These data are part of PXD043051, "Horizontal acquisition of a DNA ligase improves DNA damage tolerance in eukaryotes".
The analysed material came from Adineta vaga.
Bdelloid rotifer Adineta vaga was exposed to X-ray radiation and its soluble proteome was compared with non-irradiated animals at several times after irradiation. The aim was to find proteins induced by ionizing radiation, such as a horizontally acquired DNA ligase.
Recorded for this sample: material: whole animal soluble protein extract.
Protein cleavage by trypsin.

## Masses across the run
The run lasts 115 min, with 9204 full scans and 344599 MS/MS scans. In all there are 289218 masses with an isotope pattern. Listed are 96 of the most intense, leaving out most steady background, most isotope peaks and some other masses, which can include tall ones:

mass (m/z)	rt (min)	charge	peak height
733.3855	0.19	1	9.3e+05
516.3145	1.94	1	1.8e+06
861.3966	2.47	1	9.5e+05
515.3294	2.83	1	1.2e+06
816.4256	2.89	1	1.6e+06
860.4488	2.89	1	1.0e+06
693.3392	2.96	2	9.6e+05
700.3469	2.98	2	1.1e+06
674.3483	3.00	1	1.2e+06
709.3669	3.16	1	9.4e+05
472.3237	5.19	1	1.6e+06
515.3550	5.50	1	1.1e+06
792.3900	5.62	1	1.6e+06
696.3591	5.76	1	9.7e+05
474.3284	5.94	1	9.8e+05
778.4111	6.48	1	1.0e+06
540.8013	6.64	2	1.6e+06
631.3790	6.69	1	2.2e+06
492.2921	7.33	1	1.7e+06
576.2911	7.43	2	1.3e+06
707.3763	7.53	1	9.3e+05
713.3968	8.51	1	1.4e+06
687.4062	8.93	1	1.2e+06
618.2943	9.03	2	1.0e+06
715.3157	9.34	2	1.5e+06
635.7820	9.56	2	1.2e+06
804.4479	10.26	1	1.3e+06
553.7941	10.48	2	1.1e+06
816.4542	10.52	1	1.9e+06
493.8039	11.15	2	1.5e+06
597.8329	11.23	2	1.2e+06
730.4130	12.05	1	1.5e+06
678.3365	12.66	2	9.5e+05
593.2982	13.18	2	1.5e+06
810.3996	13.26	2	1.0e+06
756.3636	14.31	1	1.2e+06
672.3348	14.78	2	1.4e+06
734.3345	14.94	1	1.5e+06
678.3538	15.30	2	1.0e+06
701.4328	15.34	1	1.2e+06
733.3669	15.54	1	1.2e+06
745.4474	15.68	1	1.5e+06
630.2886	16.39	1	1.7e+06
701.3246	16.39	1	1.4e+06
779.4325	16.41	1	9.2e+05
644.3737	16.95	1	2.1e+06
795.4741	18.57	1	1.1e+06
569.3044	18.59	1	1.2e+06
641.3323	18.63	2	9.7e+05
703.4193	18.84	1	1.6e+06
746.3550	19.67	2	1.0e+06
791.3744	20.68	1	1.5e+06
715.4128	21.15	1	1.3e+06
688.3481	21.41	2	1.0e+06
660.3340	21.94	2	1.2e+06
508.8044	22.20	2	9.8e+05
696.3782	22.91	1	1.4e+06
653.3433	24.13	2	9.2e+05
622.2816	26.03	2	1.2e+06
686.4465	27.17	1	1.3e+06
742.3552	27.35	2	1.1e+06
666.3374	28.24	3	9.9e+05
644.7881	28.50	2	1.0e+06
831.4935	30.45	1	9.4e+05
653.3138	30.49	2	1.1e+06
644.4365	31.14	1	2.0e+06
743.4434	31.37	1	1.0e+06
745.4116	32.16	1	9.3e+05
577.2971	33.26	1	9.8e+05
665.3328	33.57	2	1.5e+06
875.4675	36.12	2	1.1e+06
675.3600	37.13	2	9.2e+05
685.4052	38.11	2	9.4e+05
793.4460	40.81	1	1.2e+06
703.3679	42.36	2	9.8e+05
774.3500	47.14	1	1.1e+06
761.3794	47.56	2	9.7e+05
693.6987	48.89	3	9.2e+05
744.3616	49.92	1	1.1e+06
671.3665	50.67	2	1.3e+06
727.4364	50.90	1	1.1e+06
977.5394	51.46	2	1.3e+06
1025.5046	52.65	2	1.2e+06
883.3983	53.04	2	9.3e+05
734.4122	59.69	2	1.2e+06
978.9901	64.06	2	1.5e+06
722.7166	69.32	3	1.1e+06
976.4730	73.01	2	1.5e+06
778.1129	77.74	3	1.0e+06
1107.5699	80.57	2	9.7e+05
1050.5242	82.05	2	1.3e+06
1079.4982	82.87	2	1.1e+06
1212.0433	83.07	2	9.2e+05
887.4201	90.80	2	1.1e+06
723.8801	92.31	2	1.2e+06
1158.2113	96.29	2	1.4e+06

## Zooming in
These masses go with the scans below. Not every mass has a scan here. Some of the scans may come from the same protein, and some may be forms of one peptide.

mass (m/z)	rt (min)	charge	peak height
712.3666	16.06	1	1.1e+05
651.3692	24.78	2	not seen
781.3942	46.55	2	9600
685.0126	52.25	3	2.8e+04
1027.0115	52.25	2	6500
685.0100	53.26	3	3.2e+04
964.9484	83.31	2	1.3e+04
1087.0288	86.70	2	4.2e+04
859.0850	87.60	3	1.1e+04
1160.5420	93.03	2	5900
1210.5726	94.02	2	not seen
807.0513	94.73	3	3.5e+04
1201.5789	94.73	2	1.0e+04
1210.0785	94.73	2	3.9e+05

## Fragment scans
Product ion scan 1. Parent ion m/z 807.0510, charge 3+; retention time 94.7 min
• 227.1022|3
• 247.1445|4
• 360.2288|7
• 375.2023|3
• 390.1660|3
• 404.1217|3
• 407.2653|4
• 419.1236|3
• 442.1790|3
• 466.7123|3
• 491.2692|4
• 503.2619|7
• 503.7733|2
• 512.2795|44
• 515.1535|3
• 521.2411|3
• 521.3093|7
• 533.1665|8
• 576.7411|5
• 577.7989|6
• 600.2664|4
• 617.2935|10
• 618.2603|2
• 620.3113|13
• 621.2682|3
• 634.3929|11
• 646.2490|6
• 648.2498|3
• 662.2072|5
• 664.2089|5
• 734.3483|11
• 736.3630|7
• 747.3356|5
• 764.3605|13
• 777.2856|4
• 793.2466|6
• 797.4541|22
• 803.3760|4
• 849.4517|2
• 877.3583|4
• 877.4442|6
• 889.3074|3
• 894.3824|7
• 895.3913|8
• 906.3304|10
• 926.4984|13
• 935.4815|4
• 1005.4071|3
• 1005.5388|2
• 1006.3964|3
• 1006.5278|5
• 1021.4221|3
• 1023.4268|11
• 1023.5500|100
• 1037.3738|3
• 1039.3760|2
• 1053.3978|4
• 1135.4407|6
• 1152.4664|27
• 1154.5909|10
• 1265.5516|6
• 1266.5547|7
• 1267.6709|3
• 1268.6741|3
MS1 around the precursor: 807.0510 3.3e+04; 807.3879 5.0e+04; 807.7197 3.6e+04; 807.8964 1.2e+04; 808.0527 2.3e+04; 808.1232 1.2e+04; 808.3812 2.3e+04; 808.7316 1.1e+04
Annotation:
* 407.2653 = y3
* 521.3093 = y4
* 634.3929 = y5
* 797.4541 = y6
* 926.4984 = y7
* 1023.5500 = y8
* 512.2795 = y8++
* 1154.5909 = y9
* 577.7989 = y9++
* 1267.6709 = y10
* 247.1445 = b2
* 360.2288 = b3
* 491.2692 = b4
* 620.3113 = b5
* 734.3483 = b6
* 894.3824 = b7
* 1023.4268 = b8
* 1152.4664 = b9
* 1265.5516 = b10
* 1005.5388 = y8-H2O
* 1006.5278 = y8-NH3
* 877.3583 = b7-NH3
* 1005.4071 = b8-H2O
* 1006.3964 = b8-NH3
* 1135.4407 = b9-NH3
* 227.1022 = int(PE)
* 375.2023 = int(LNF)
* 390.1660 = int(PEY)
* 404.1217 = int(ENC[Carbamidomethyl])
* 419.1236 = int(C[Carbamidomethyl]EE)
* 521.2411 = int(FIME)
* 533.1665 = int(ENC[Carbamidomethyl]E)
* 617.2935 = int(PEYLN)
* 764.3605 = int(PEYLNF)
* 895.3913 = b7 M+1
* 1266.5547 = b10 M+1
* 1268.6741 = y10 M+1
Best hit: VFIMENC[Carbamidomethyl]EELMPEYLNFIK
ID confidence: 99%
Not ruled out: n/a
Protein: Hsp82 (B3G3X7, Adineta vaga)

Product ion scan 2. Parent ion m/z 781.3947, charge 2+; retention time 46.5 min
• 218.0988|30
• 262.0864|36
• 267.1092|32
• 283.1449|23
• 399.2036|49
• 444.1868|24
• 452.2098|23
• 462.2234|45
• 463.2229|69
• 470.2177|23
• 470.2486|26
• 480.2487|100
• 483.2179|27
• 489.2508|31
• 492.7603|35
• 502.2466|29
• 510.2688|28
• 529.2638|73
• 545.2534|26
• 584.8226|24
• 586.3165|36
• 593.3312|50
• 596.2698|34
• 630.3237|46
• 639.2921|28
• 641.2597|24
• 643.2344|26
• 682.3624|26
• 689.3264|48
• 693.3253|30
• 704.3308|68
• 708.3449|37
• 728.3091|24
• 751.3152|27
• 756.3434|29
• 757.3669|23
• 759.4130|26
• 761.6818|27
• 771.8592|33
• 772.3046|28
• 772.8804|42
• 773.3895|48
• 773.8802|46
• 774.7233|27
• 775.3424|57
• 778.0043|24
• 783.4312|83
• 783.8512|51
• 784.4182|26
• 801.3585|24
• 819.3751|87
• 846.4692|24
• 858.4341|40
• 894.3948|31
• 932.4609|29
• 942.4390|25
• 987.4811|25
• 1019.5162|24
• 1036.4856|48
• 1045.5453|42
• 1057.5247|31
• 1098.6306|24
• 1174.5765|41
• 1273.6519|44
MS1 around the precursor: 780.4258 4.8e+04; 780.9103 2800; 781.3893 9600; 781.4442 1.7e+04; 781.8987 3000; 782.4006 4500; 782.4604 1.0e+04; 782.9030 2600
Annotation:
* 462.2234 = y4
* 819.3751 = y7
* 932.4609 = y8
* 1045.5453 = y9
* 1174.5765 = y10
* 1273.6519 = y11
* 630.3237 = b5
* 858.4341 = b7
* 987.4811 = b8
* 586.3165 = b10++
* 708.3449 = b12++
* 801.3585 = y7-H2O
* 772.8804 = p-NH3++
Best hit: KC[Carbamidomethyl]VELIDEIAEDK
ID confidence: 99%
Not ruled out: n/a
Protein: Hsp82 (B3G3X7, Adineta vaga)

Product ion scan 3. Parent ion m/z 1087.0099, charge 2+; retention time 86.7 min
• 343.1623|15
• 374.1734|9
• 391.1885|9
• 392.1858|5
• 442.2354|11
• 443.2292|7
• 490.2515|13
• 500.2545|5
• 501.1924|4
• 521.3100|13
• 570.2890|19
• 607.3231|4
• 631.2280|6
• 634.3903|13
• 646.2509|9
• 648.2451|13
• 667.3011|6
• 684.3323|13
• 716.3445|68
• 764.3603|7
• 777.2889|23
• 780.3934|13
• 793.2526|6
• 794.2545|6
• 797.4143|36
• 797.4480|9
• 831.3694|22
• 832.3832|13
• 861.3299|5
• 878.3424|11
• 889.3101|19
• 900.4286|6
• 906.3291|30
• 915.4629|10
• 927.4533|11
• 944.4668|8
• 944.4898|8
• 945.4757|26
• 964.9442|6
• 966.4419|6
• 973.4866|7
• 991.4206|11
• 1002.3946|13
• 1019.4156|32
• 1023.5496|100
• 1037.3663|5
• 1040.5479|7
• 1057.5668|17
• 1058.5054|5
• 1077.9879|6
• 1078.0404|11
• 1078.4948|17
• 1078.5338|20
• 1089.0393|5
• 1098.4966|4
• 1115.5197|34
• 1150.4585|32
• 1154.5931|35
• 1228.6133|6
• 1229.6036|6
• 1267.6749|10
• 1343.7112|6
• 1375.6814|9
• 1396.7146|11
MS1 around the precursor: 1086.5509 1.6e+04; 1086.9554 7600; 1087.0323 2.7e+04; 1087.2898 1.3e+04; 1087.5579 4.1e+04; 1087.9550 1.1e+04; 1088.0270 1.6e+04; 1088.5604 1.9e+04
Compared with scan 1, the neutral mass is about 246.13 Da lighter. Recurring here: that scan's y4, y5, y6, y8, y9 and y10. Moved by the same mass: scan 1's b7 to 648.2451 (b5 here), b8 to 777.2889 (b6 here), b9 to 906.3291 (b7 here), b10 to 1019.4156 (b8 here).
Annotation:
* 521.3100 = y4
* 634.3903 = y5
* 797.4480 = y6
* 1023.5496 = y8
* 1154.5931 = y9
* 1267.6749 = y10
* 1396.7146 = y11
* 900.4286 = y14++
* 964.9442 = y15++
* 374.1734 = b3
* 648.2451 = b5
* 777.2889 = b6
* 906.3291 = b7
* 1019.4156 = b8
* 1150.4585 = b9
* 631.2280 = b5-NH3
* 889.3101 = b7-NH3
* 1002.3946 = b8-NH3
* 878.3424 = a7
* 991.4206 = a8
* 1077.9879 = p-H2O++
* 1078.4948 = p-NH3++
* 764.3603 = int(PEYLNF)
Best hit: IMENC[Carbamidomethyl]EELMPEYLNFIK
ID confidence: 99%
Not ruled out: n/a
Protein: Hsp82 (B3G3X7, Adineta vaga)

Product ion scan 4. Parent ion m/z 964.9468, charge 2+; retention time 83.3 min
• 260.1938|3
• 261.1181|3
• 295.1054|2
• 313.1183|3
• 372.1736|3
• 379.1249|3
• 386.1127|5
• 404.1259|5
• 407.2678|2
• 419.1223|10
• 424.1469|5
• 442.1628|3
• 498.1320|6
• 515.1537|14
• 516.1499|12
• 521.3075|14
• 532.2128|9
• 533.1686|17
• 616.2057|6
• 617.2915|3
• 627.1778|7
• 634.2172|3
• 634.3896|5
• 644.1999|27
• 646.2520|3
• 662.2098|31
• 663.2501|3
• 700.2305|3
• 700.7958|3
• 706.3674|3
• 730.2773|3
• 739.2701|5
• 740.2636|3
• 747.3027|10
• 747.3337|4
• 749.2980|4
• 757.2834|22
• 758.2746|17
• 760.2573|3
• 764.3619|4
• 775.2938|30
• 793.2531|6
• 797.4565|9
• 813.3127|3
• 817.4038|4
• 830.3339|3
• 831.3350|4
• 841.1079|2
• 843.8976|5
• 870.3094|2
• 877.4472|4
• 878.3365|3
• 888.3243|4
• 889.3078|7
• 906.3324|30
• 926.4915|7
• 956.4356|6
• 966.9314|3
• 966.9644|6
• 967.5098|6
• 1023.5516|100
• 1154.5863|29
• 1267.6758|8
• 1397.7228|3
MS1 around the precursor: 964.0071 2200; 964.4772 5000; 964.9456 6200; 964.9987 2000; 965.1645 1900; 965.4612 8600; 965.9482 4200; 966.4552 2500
Compared with scan 3, this peptide measures about 244.13 Da lighter. Shared peaks include scan 3's y4, y5, y6, y8, y9 and y10. Shifted by that mass: that scan's b5 to 404.1259 (b3 here), b6 to 533.1686 (b4 here), b7 to 662.2098 (b5 here), b8 to 775.2938 (b6 here), b9 to 906.3324 (b7 here).
Annotation:
* 260.1938 = y2
* 407.2678 = y3
* 521.3075 = y4
* 634.3896 = y5
* 797.4565 = y6
* 926.4915 = y7
* 1023.5516 = y8
* 1154.5863 = y9
* 1267.6758 = y10
* 404.1259 = b3
* 533.1686 = b4
* 662.2098 = b5
* 775.2938 = b6
* 906.3324 = b7
* 386.1127 = b3-H2O
* 515.1537 = b4-H2O
* 644.1999 = b5-H2O
* 757.2834 = b6-H2O
* 758.2746 = b6-NH3
* 888.3243 = b7-H2O
* 889.3078 = b7-NH3
* 634.2172 = a5
* 747.3027 = a6
* 878.3365 = a7
* 956.4356 = p-NH3++
* 372.1736 = int(EEL)
* 419.1223 = int(C[Carbamidomethyl]EE)
* 617.2915 = int(PEYLN)
* 764.3619 = int(PEYLNF)
Best hit: ENC[Carbamidomethyl]EELMPEYLNFIK
ID confidence: 99%
Not ruled out: n/a
Protein: Hsp82 (B3G3X7, Adineta vaga)

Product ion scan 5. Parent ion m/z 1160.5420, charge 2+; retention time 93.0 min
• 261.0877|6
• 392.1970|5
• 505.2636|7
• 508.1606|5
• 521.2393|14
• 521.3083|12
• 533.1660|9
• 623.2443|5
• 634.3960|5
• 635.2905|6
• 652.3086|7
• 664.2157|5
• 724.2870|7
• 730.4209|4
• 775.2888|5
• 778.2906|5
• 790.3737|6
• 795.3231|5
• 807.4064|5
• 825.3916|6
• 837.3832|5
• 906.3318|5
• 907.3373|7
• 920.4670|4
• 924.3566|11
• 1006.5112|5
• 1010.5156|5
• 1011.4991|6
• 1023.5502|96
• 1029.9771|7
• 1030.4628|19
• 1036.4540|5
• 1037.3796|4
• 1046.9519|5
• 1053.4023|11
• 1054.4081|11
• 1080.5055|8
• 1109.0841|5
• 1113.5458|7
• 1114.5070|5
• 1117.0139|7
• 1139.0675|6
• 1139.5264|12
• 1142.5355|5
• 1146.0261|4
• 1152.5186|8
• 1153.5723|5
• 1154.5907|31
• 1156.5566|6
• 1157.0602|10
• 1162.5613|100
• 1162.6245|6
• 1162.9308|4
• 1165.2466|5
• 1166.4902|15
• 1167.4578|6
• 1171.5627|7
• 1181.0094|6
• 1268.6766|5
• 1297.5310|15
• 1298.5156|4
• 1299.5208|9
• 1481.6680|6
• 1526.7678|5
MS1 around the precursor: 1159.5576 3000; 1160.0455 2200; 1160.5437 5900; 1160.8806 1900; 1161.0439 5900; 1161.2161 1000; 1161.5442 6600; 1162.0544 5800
Relative to scan 1, the neutral mass is about 99.06 Da lighter. The peaks in common include scan 1's y4, y5, y8 and y9. Shifted by that mass: that scan's b4 to 392.1970 (b3 here), b5 to 521.2393 (b4 here), b6 to 635.2905 (b5 here), b7 to 795.3231 (b6 here), b8 to 924.3566 (b7 here).
Annotation:
* 521.3083 = y4
* 634.3960 = y5
* 1023.5502 = y8
* 1154.5907 = y9
* 1030.4628 = y16++
* 392.1970 = b3
* 521.2393 = b4
* 635.2905 = b5
* 795.3231 = b6
* 924.3566 = b7
* 1053.4023 = b8
* 1166.4902 = b9
* 1297.5310 = b10
* 1006.5112 = y8-NH3
* 778.2906 = b6-NH3
* 906.3318 = b7-H2O
* 907.3373 = b7-NH3
* 533.1660 = int(ENC[Carbamidomethyl]E)
* 1054.4081 = b8 M+1
Best hit: FIMENC[Carbamidomethyl]EELMPEYLNFIK
ID confidence: 99%
Not ruled out: n/a
Protein: Hsp82 (B3G3X7, Adineta vaga)

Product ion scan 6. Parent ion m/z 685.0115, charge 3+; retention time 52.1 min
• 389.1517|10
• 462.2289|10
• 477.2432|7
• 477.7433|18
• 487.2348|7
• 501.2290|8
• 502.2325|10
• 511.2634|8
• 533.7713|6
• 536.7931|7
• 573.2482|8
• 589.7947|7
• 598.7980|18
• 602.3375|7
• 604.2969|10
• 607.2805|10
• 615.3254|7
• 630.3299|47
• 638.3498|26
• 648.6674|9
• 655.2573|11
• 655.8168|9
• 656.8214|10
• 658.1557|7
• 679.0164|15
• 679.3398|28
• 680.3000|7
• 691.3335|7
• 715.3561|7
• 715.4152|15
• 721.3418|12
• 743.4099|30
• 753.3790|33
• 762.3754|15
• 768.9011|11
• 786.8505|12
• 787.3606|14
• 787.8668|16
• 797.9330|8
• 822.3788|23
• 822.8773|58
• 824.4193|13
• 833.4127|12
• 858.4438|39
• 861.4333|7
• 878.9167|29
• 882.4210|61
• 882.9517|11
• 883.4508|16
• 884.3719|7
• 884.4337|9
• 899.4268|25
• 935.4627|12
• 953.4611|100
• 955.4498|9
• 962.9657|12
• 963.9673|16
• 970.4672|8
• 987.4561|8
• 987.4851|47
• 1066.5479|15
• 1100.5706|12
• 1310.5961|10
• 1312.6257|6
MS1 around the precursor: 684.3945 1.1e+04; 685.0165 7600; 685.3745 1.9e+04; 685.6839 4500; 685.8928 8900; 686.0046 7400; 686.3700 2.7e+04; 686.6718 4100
Compared with scan 2, this peptide measures about 491.24 Da heavier. The peaks in common include scan 2's b5, b7 and b8. Shifted by that mass: that scan's y4 to 953.4611 (y8 here), y7 to 1310.5961 (y11 here).
Annotation:
* 638.3498 = y5
* 753.3790 = y6
* 882.4210 = y7
* 953.4611 = y8
* 1066.5479 = y9
* 533.7713 = y9++
* 1310.5961 = y11
* 655.8168 = y11++
* 768.9011 = y13++
* 833.4127 = y14++
* 882.9517 = y15++
* 962.9657 = y16++
* 630.3299 = b5
* 743.4099 = b6
* 858.4438 = b7
* 987.4851 = b8
* 1100.5706 = b9
* 935.4627 = y8-H2O
* 824.4193 = y14-H2O++
* 970.4672 = b8-NH3
* 602.3375 = a5
* 715.4152 = a6
* 679.0164 = p-H2O+++
* 679.3398 = p-NH3+++
* 389.1517 = int(C[Carbamidomethyl]VE)
* 502.2325 = int(C[Carbamidomethyl]VEL)
* 883.4508 = y15++ M+1
Best hit: KC[Carbamidomethyl]VELIDEIAEDKESFK
ID confidence: 99%
Not ruled out: n/a
Protein: Hsp82 (B3G3X7, Adineta vaga)

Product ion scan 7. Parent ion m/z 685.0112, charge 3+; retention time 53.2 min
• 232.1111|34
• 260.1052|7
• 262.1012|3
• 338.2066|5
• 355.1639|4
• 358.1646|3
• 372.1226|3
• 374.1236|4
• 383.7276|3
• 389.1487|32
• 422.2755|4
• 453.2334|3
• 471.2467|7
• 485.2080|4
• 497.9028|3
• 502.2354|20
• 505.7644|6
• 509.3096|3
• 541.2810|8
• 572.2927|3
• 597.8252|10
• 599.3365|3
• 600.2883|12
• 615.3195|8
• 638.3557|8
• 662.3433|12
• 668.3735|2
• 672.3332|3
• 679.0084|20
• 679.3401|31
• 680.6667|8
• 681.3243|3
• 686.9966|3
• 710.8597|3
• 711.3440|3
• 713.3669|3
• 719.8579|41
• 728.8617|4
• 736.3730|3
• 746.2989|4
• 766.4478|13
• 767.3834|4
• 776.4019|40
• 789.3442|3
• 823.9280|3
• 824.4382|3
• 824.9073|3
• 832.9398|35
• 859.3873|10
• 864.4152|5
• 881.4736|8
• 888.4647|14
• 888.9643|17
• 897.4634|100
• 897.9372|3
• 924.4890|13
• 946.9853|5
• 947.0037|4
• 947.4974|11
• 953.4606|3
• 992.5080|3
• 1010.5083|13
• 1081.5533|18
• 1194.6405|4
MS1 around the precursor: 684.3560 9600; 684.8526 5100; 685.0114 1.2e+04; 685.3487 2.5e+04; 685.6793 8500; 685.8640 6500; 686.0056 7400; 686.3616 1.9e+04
Annotation:
* 422.2755 = y3
* 509.3096 = y4
* 638.3557 = y5
* 766.4478 = y6
* 383.7276 = y6++
* 881.4736 = y7
* 1010.5083 = y8
* 505.7644 = y8++
* 1081.5533 = y9
* 541.2810 = y9++
* 1194.6405 = y10
* 597.8252 = y10++
* 662.3433 = y11++
* 719.8579 = y12++
* 776.4019 = y13++
* 832.9398 = y14++
* 897.4634 = y15++
* 947.0037 = y16++
* 260.1052 = b2
* 389.1487 = b3
* 502.2354 = b4
* 615.3195 = b5
* 859.3873 = b7
* 992.5080 = y8-H2O
* 710.8597 = y12-H2O++
* 711.3440 = y12-NH3++
* 823.9280 = y14-H2O++
* 824.4382 = y14-NH3++
* 888.4647 = y15-H2O++
* 232.1111 = a2
* 679.0084 = p-H2O+++
* 679.3401 = p-NH3+++
* 358.1646 = int(IDE)
* 471.2467 = int(ELID)
* 888.9643 = y15-H2O++ M+1
Best hit: C[Carbamidomethyl]VELIDEIAEDKESFKK
ID confidence: 99%
Not ruled out: n/a
Protein: Hsp82 (B3G3X7, Adineta vaga)

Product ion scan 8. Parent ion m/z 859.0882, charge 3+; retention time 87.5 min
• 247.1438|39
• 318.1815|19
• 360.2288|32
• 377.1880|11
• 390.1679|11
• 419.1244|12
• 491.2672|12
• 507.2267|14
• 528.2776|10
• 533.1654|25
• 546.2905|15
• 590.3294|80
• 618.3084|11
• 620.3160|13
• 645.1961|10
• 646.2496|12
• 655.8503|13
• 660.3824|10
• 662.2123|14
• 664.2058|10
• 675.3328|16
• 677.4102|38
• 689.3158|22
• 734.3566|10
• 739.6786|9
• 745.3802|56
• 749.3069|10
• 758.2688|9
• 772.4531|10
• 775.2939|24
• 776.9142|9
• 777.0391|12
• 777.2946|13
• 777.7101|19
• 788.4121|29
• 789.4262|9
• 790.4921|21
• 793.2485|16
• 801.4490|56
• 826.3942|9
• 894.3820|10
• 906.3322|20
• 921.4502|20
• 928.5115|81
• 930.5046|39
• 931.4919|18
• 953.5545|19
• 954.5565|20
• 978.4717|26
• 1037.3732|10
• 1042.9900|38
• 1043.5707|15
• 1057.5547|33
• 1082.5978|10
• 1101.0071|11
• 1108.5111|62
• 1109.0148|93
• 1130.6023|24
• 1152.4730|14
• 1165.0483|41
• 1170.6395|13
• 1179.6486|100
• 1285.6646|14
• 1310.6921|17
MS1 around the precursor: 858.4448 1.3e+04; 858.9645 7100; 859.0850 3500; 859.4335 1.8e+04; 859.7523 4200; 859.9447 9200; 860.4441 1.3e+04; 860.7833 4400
Compared with scan 1, the neutral mass is about 156.11 Da heavier. The peaks in common include that scan's b2, b3, b4, b5, b6, b7 and b9. Moved by the same mass: scan 1's y4 to 677.4102 (y6 here), y5 to 790.4921 (y7 here), y6 to 953.5545 (y8 here), y7 to 1082.5978 (y9 here), y8 to 1179.6486 (y10 here).
Annotation:
* 677.4102 = y6
* 790.4921 = y7
* 953.5545 = y8
* 1082.5978 = y9
* 1179.6486 = y10
* 590.3294 = y10++
* 1310.6921 = y11
* 655.8503 = y11++
* 776.9142 = y13++
* 921.4502 = y15++
* 978.4717 = y16++
* 1042.9900 = y17++
* 1108.5111 = y18++
* 1165.0483 = y19++
* 777.0391 = y19+++
* 247.1438 = b2
* 360.2288 = b3
* 491.2672 = b4
* 620.3160 = b5
* 734.3566 = b6
* 894.3820 = b7
* 1152.4730 = b9
* 660.3824 = y6-NH3
* 390.1679 = int(PEY)
* 419.1244 = int(C[Carbamidomethyl]EE)
* 533.1654 = int(ENC[Carbamidomethyl]E)
* 954.5565 = y8 M+1
* 1109.0148 = y18++ M+1
Best hit: VFIMENC[Carbamidomethyl]EELMPEYLNFIKGV
ID confidence: 99%
Not ruled out: n/a
Protein: Hsp82 (B3G3X7, Adineta vaga)

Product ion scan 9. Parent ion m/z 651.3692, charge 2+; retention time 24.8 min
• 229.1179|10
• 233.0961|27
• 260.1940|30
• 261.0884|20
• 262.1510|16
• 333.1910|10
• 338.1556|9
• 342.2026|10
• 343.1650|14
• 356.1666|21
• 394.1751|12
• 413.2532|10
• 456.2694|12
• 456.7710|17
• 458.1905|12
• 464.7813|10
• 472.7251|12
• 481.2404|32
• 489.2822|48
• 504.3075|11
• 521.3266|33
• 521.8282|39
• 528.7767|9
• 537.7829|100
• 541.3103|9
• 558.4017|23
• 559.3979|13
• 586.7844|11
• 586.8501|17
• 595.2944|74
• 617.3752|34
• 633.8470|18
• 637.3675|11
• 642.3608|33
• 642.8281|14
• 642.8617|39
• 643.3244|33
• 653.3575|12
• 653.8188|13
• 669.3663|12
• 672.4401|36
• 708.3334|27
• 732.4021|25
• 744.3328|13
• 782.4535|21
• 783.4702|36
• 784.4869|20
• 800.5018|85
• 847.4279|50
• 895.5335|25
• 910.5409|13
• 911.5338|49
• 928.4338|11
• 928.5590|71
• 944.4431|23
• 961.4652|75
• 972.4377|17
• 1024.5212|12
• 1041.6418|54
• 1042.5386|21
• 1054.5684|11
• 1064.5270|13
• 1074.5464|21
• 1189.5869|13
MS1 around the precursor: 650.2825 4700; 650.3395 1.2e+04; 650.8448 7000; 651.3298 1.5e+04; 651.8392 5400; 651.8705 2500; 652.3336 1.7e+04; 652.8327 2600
Annotation:
* 260.1940 = y2
* 558.4017 = y4
* 672.4401 = y5
* 800.5018 = y6
* 928.5590 = y7
* 464.7813 = y7++
* 1041.6418 = y8
* 521.3266 = y8++
* 586.8501 = y9++
* 261.0884 = b2
* 744.3328 = b6
* 1042.5386 = b8
* 783.4702 = y6-NH3
* 911.5338 = y7-NH3
* 456.2694 = y7-NH3++
* 356.1666 = b3-H2O
* 1024.5212 = b8-H2O
* 233.0961 = a2
* 642.3608 = p-H2O++
* 642.8617 = p-NH3++
* 413.2532 = int(NK[Carbamidomethyl]I)
* 541.3103 = int(QNK[Carbamidomethyl]I)
* 521.8282 = y8++ M+1
Best hit: EMLQQNK[Carbamidomethyl]ILK
ID confidence: 75%
Not ruled out: n/a
Protein: Hsp82 (B3G3X7, Adineta vaga), if the peptide is right

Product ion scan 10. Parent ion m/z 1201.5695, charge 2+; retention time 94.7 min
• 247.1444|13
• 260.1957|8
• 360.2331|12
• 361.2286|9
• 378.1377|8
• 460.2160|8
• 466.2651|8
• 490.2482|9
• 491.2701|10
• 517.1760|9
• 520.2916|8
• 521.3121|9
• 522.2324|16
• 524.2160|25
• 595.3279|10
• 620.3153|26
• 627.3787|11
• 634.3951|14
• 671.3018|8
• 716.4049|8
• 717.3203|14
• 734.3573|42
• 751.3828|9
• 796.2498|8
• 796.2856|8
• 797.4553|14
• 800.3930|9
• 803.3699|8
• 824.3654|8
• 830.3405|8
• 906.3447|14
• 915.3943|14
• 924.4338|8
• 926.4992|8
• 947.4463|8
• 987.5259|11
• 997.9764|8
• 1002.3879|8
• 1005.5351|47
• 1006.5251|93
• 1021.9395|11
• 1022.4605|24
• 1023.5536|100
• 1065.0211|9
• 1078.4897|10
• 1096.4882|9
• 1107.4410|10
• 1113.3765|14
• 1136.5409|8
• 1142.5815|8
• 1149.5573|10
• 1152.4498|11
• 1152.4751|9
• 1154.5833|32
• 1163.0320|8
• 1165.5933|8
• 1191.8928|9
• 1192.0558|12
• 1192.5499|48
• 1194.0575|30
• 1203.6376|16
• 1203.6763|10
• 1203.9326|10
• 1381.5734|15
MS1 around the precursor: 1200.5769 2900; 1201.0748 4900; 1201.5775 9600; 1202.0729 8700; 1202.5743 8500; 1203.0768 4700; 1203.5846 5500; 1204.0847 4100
Annotation: no ion series assigned
Best hit: no peptide assigned

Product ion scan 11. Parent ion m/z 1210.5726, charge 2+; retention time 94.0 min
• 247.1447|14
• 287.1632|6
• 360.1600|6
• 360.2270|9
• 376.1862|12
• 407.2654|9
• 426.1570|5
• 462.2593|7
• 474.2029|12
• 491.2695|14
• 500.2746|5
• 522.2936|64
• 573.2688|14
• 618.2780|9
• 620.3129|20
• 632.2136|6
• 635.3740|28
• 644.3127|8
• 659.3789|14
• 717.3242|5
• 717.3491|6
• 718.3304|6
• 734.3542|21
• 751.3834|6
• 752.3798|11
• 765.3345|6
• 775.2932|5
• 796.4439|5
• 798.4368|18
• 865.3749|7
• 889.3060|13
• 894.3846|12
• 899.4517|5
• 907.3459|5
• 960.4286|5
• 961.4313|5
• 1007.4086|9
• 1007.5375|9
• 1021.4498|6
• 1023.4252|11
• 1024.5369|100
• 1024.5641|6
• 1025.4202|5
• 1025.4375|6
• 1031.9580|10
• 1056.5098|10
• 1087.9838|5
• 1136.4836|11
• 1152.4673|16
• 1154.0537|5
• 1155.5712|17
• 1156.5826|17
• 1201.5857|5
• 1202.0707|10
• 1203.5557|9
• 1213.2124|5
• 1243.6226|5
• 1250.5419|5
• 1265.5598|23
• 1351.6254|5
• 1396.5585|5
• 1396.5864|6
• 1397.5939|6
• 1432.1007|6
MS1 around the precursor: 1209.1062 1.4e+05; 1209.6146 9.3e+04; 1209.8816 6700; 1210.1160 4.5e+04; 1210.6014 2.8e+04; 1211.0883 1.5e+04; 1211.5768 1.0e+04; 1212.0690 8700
Relative to scan 1, this peptide measures about 1.00 Da heavier. The peaks in common include scan 1's b4, b5, b6, b7, b8, b9, b10 and y3. Moved by the same mass: scan 1's y6 to 798.4368, y8 to 1024.5369, y9 to 1155.5712.
Annotation:
* 407.2654 = y3
* 522.2936 = y4
* 635.3740 = y5
* 798.4368 = y6
* 1024.5369 = y8
* 1155.5712 = y9
* 247.1447 = b2
* 360.2270 = b3
* 491.2695 = b4
* 620.3129 = b5
* 734.3542 = b6
* 894.3846 = b7
* 1023.4252 = b8
* 1152.4673 = b9
* 1265.5598 = b10
* 1396.5864 = b11
* 717.3242 = b6-NH3
* 1202.0707 = p-NH3++
* 376.1862 = int(LN[Deamidated]F)
* 618.2780 = int(PEYLN[Deamidated])
* 1156.5826 = y9 M+1
* 1397.5939 = b11 M+1
Best hit: VFIMENC[Carbamidomethyl]EELMPEYLN[Deamidated]FIK
ID confidence: 95%
Not ruled out: n/a
Protein: Hsp82 (B3G3X7, Adineta vaga)

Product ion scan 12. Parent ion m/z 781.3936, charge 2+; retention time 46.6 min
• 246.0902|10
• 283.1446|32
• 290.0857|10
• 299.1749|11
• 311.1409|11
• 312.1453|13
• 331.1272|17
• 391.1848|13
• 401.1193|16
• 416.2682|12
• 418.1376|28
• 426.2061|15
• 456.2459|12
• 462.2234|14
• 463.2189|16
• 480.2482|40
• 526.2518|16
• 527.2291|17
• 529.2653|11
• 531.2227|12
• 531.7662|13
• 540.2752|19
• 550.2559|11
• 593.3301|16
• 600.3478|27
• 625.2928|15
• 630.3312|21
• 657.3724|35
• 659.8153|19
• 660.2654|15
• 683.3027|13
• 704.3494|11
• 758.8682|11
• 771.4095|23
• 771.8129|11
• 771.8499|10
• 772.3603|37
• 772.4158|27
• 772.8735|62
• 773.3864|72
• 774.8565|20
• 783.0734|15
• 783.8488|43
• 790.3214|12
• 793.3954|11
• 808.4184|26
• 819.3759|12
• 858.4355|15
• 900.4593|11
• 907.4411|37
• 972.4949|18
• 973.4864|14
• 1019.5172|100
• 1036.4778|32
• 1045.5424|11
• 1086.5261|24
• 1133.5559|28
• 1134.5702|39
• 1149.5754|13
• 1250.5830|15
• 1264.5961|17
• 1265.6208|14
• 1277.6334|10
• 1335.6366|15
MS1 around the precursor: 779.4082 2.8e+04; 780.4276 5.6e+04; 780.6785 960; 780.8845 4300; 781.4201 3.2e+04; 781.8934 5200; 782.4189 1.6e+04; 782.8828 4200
Same precursor as scan 2 and at about the same time. The peaks in common include scan 2's b5, b7, y4, y7 and y9.
Annotation:
* 391.1848 = y3
* 462.2234 = y4
* 704.3494 = y6
* 819.3759 = y7
* 1045.5424 = y9
* 630.3312 = b5
* 858.4355 = b7
Best hit: KC[Carbamidomethyl]VELIDEIAEDK
ID confidence: 60%
Not ruled out: n/a
Protein: Hsp82 (B3G3X7, Adineta vaga), if the peptide is right
Another precursor seems to contribute: YFYDAENGPSLQR (2+), giving b2 311.1409, y5 600.3478, y6 657.3724, b5 660.2654, y7 771.4095, y8 900.4593, y10 1086.5261

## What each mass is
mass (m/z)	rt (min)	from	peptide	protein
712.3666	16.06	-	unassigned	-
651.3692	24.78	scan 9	EMLQQNK[Carbamidomethyl]ILK (uncertain)	Hsp82 (B3G3X7), if the peptide is right
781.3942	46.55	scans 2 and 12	KC[Carbamidomethyl]VELIDEIAEDK	Hsp82 (B3G3X7)
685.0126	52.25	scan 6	KC[Carbamidomethyl]VELIDEIAEDKESFK	Hsp82 (B3G3X7)
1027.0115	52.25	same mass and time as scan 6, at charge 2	KC[Carbamidomethyl]VELIDEIAEDKESFK	Hsp82 (B3G3X7)
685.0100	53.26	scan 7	C[Carbamidomethyl]VELIDEIAEDKESFKK	Hsp82 (B3G3X7)
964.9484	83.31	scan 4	ENC[Carbamidomethyl]EELMPEYLNFIK	Hsp82 (B3G3X7)
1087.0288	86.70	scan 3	IMENC[Carbamidomethyl]EELMPEYLNFIK	Hsp82 (B3G3X7)
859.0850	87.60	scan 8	VFIMENC[Carbamidomethyl]EELMPEYLNFIKGV	Hsp82 (B3G3X7)
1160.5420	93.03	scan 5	FIMENC[Carbamidomethyl]EELMPEYLNFIK	Hsp82 (B3G3X7)
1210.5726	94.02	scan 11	VFIMENC[Carbamidomethyl]EELMPEYLN[Deamidated]FIK	Hsp82 (B3G3X7)
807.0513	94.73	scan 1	VFIMENC[Carbamidomethyl]EELMPEYLNFIK	Hsp82 (B3G3X7)
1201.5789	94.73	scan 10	unassigned	-
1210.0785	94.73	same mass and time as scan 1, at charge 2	VFIMENC[Carbamidomethyl]EELMPEYLNFIK	Hsp82 (B3G3X7)

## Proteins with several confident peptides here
- Scans 1, 2, 3, 4, 5, 6, 7, 8 and 11: 8 peptides of Hsp82 (B3G3X7, Adineta vaga). These scans cover residues 362-382 and 413-430 of its 734 residues. Scans 9 and 12 may belong here too.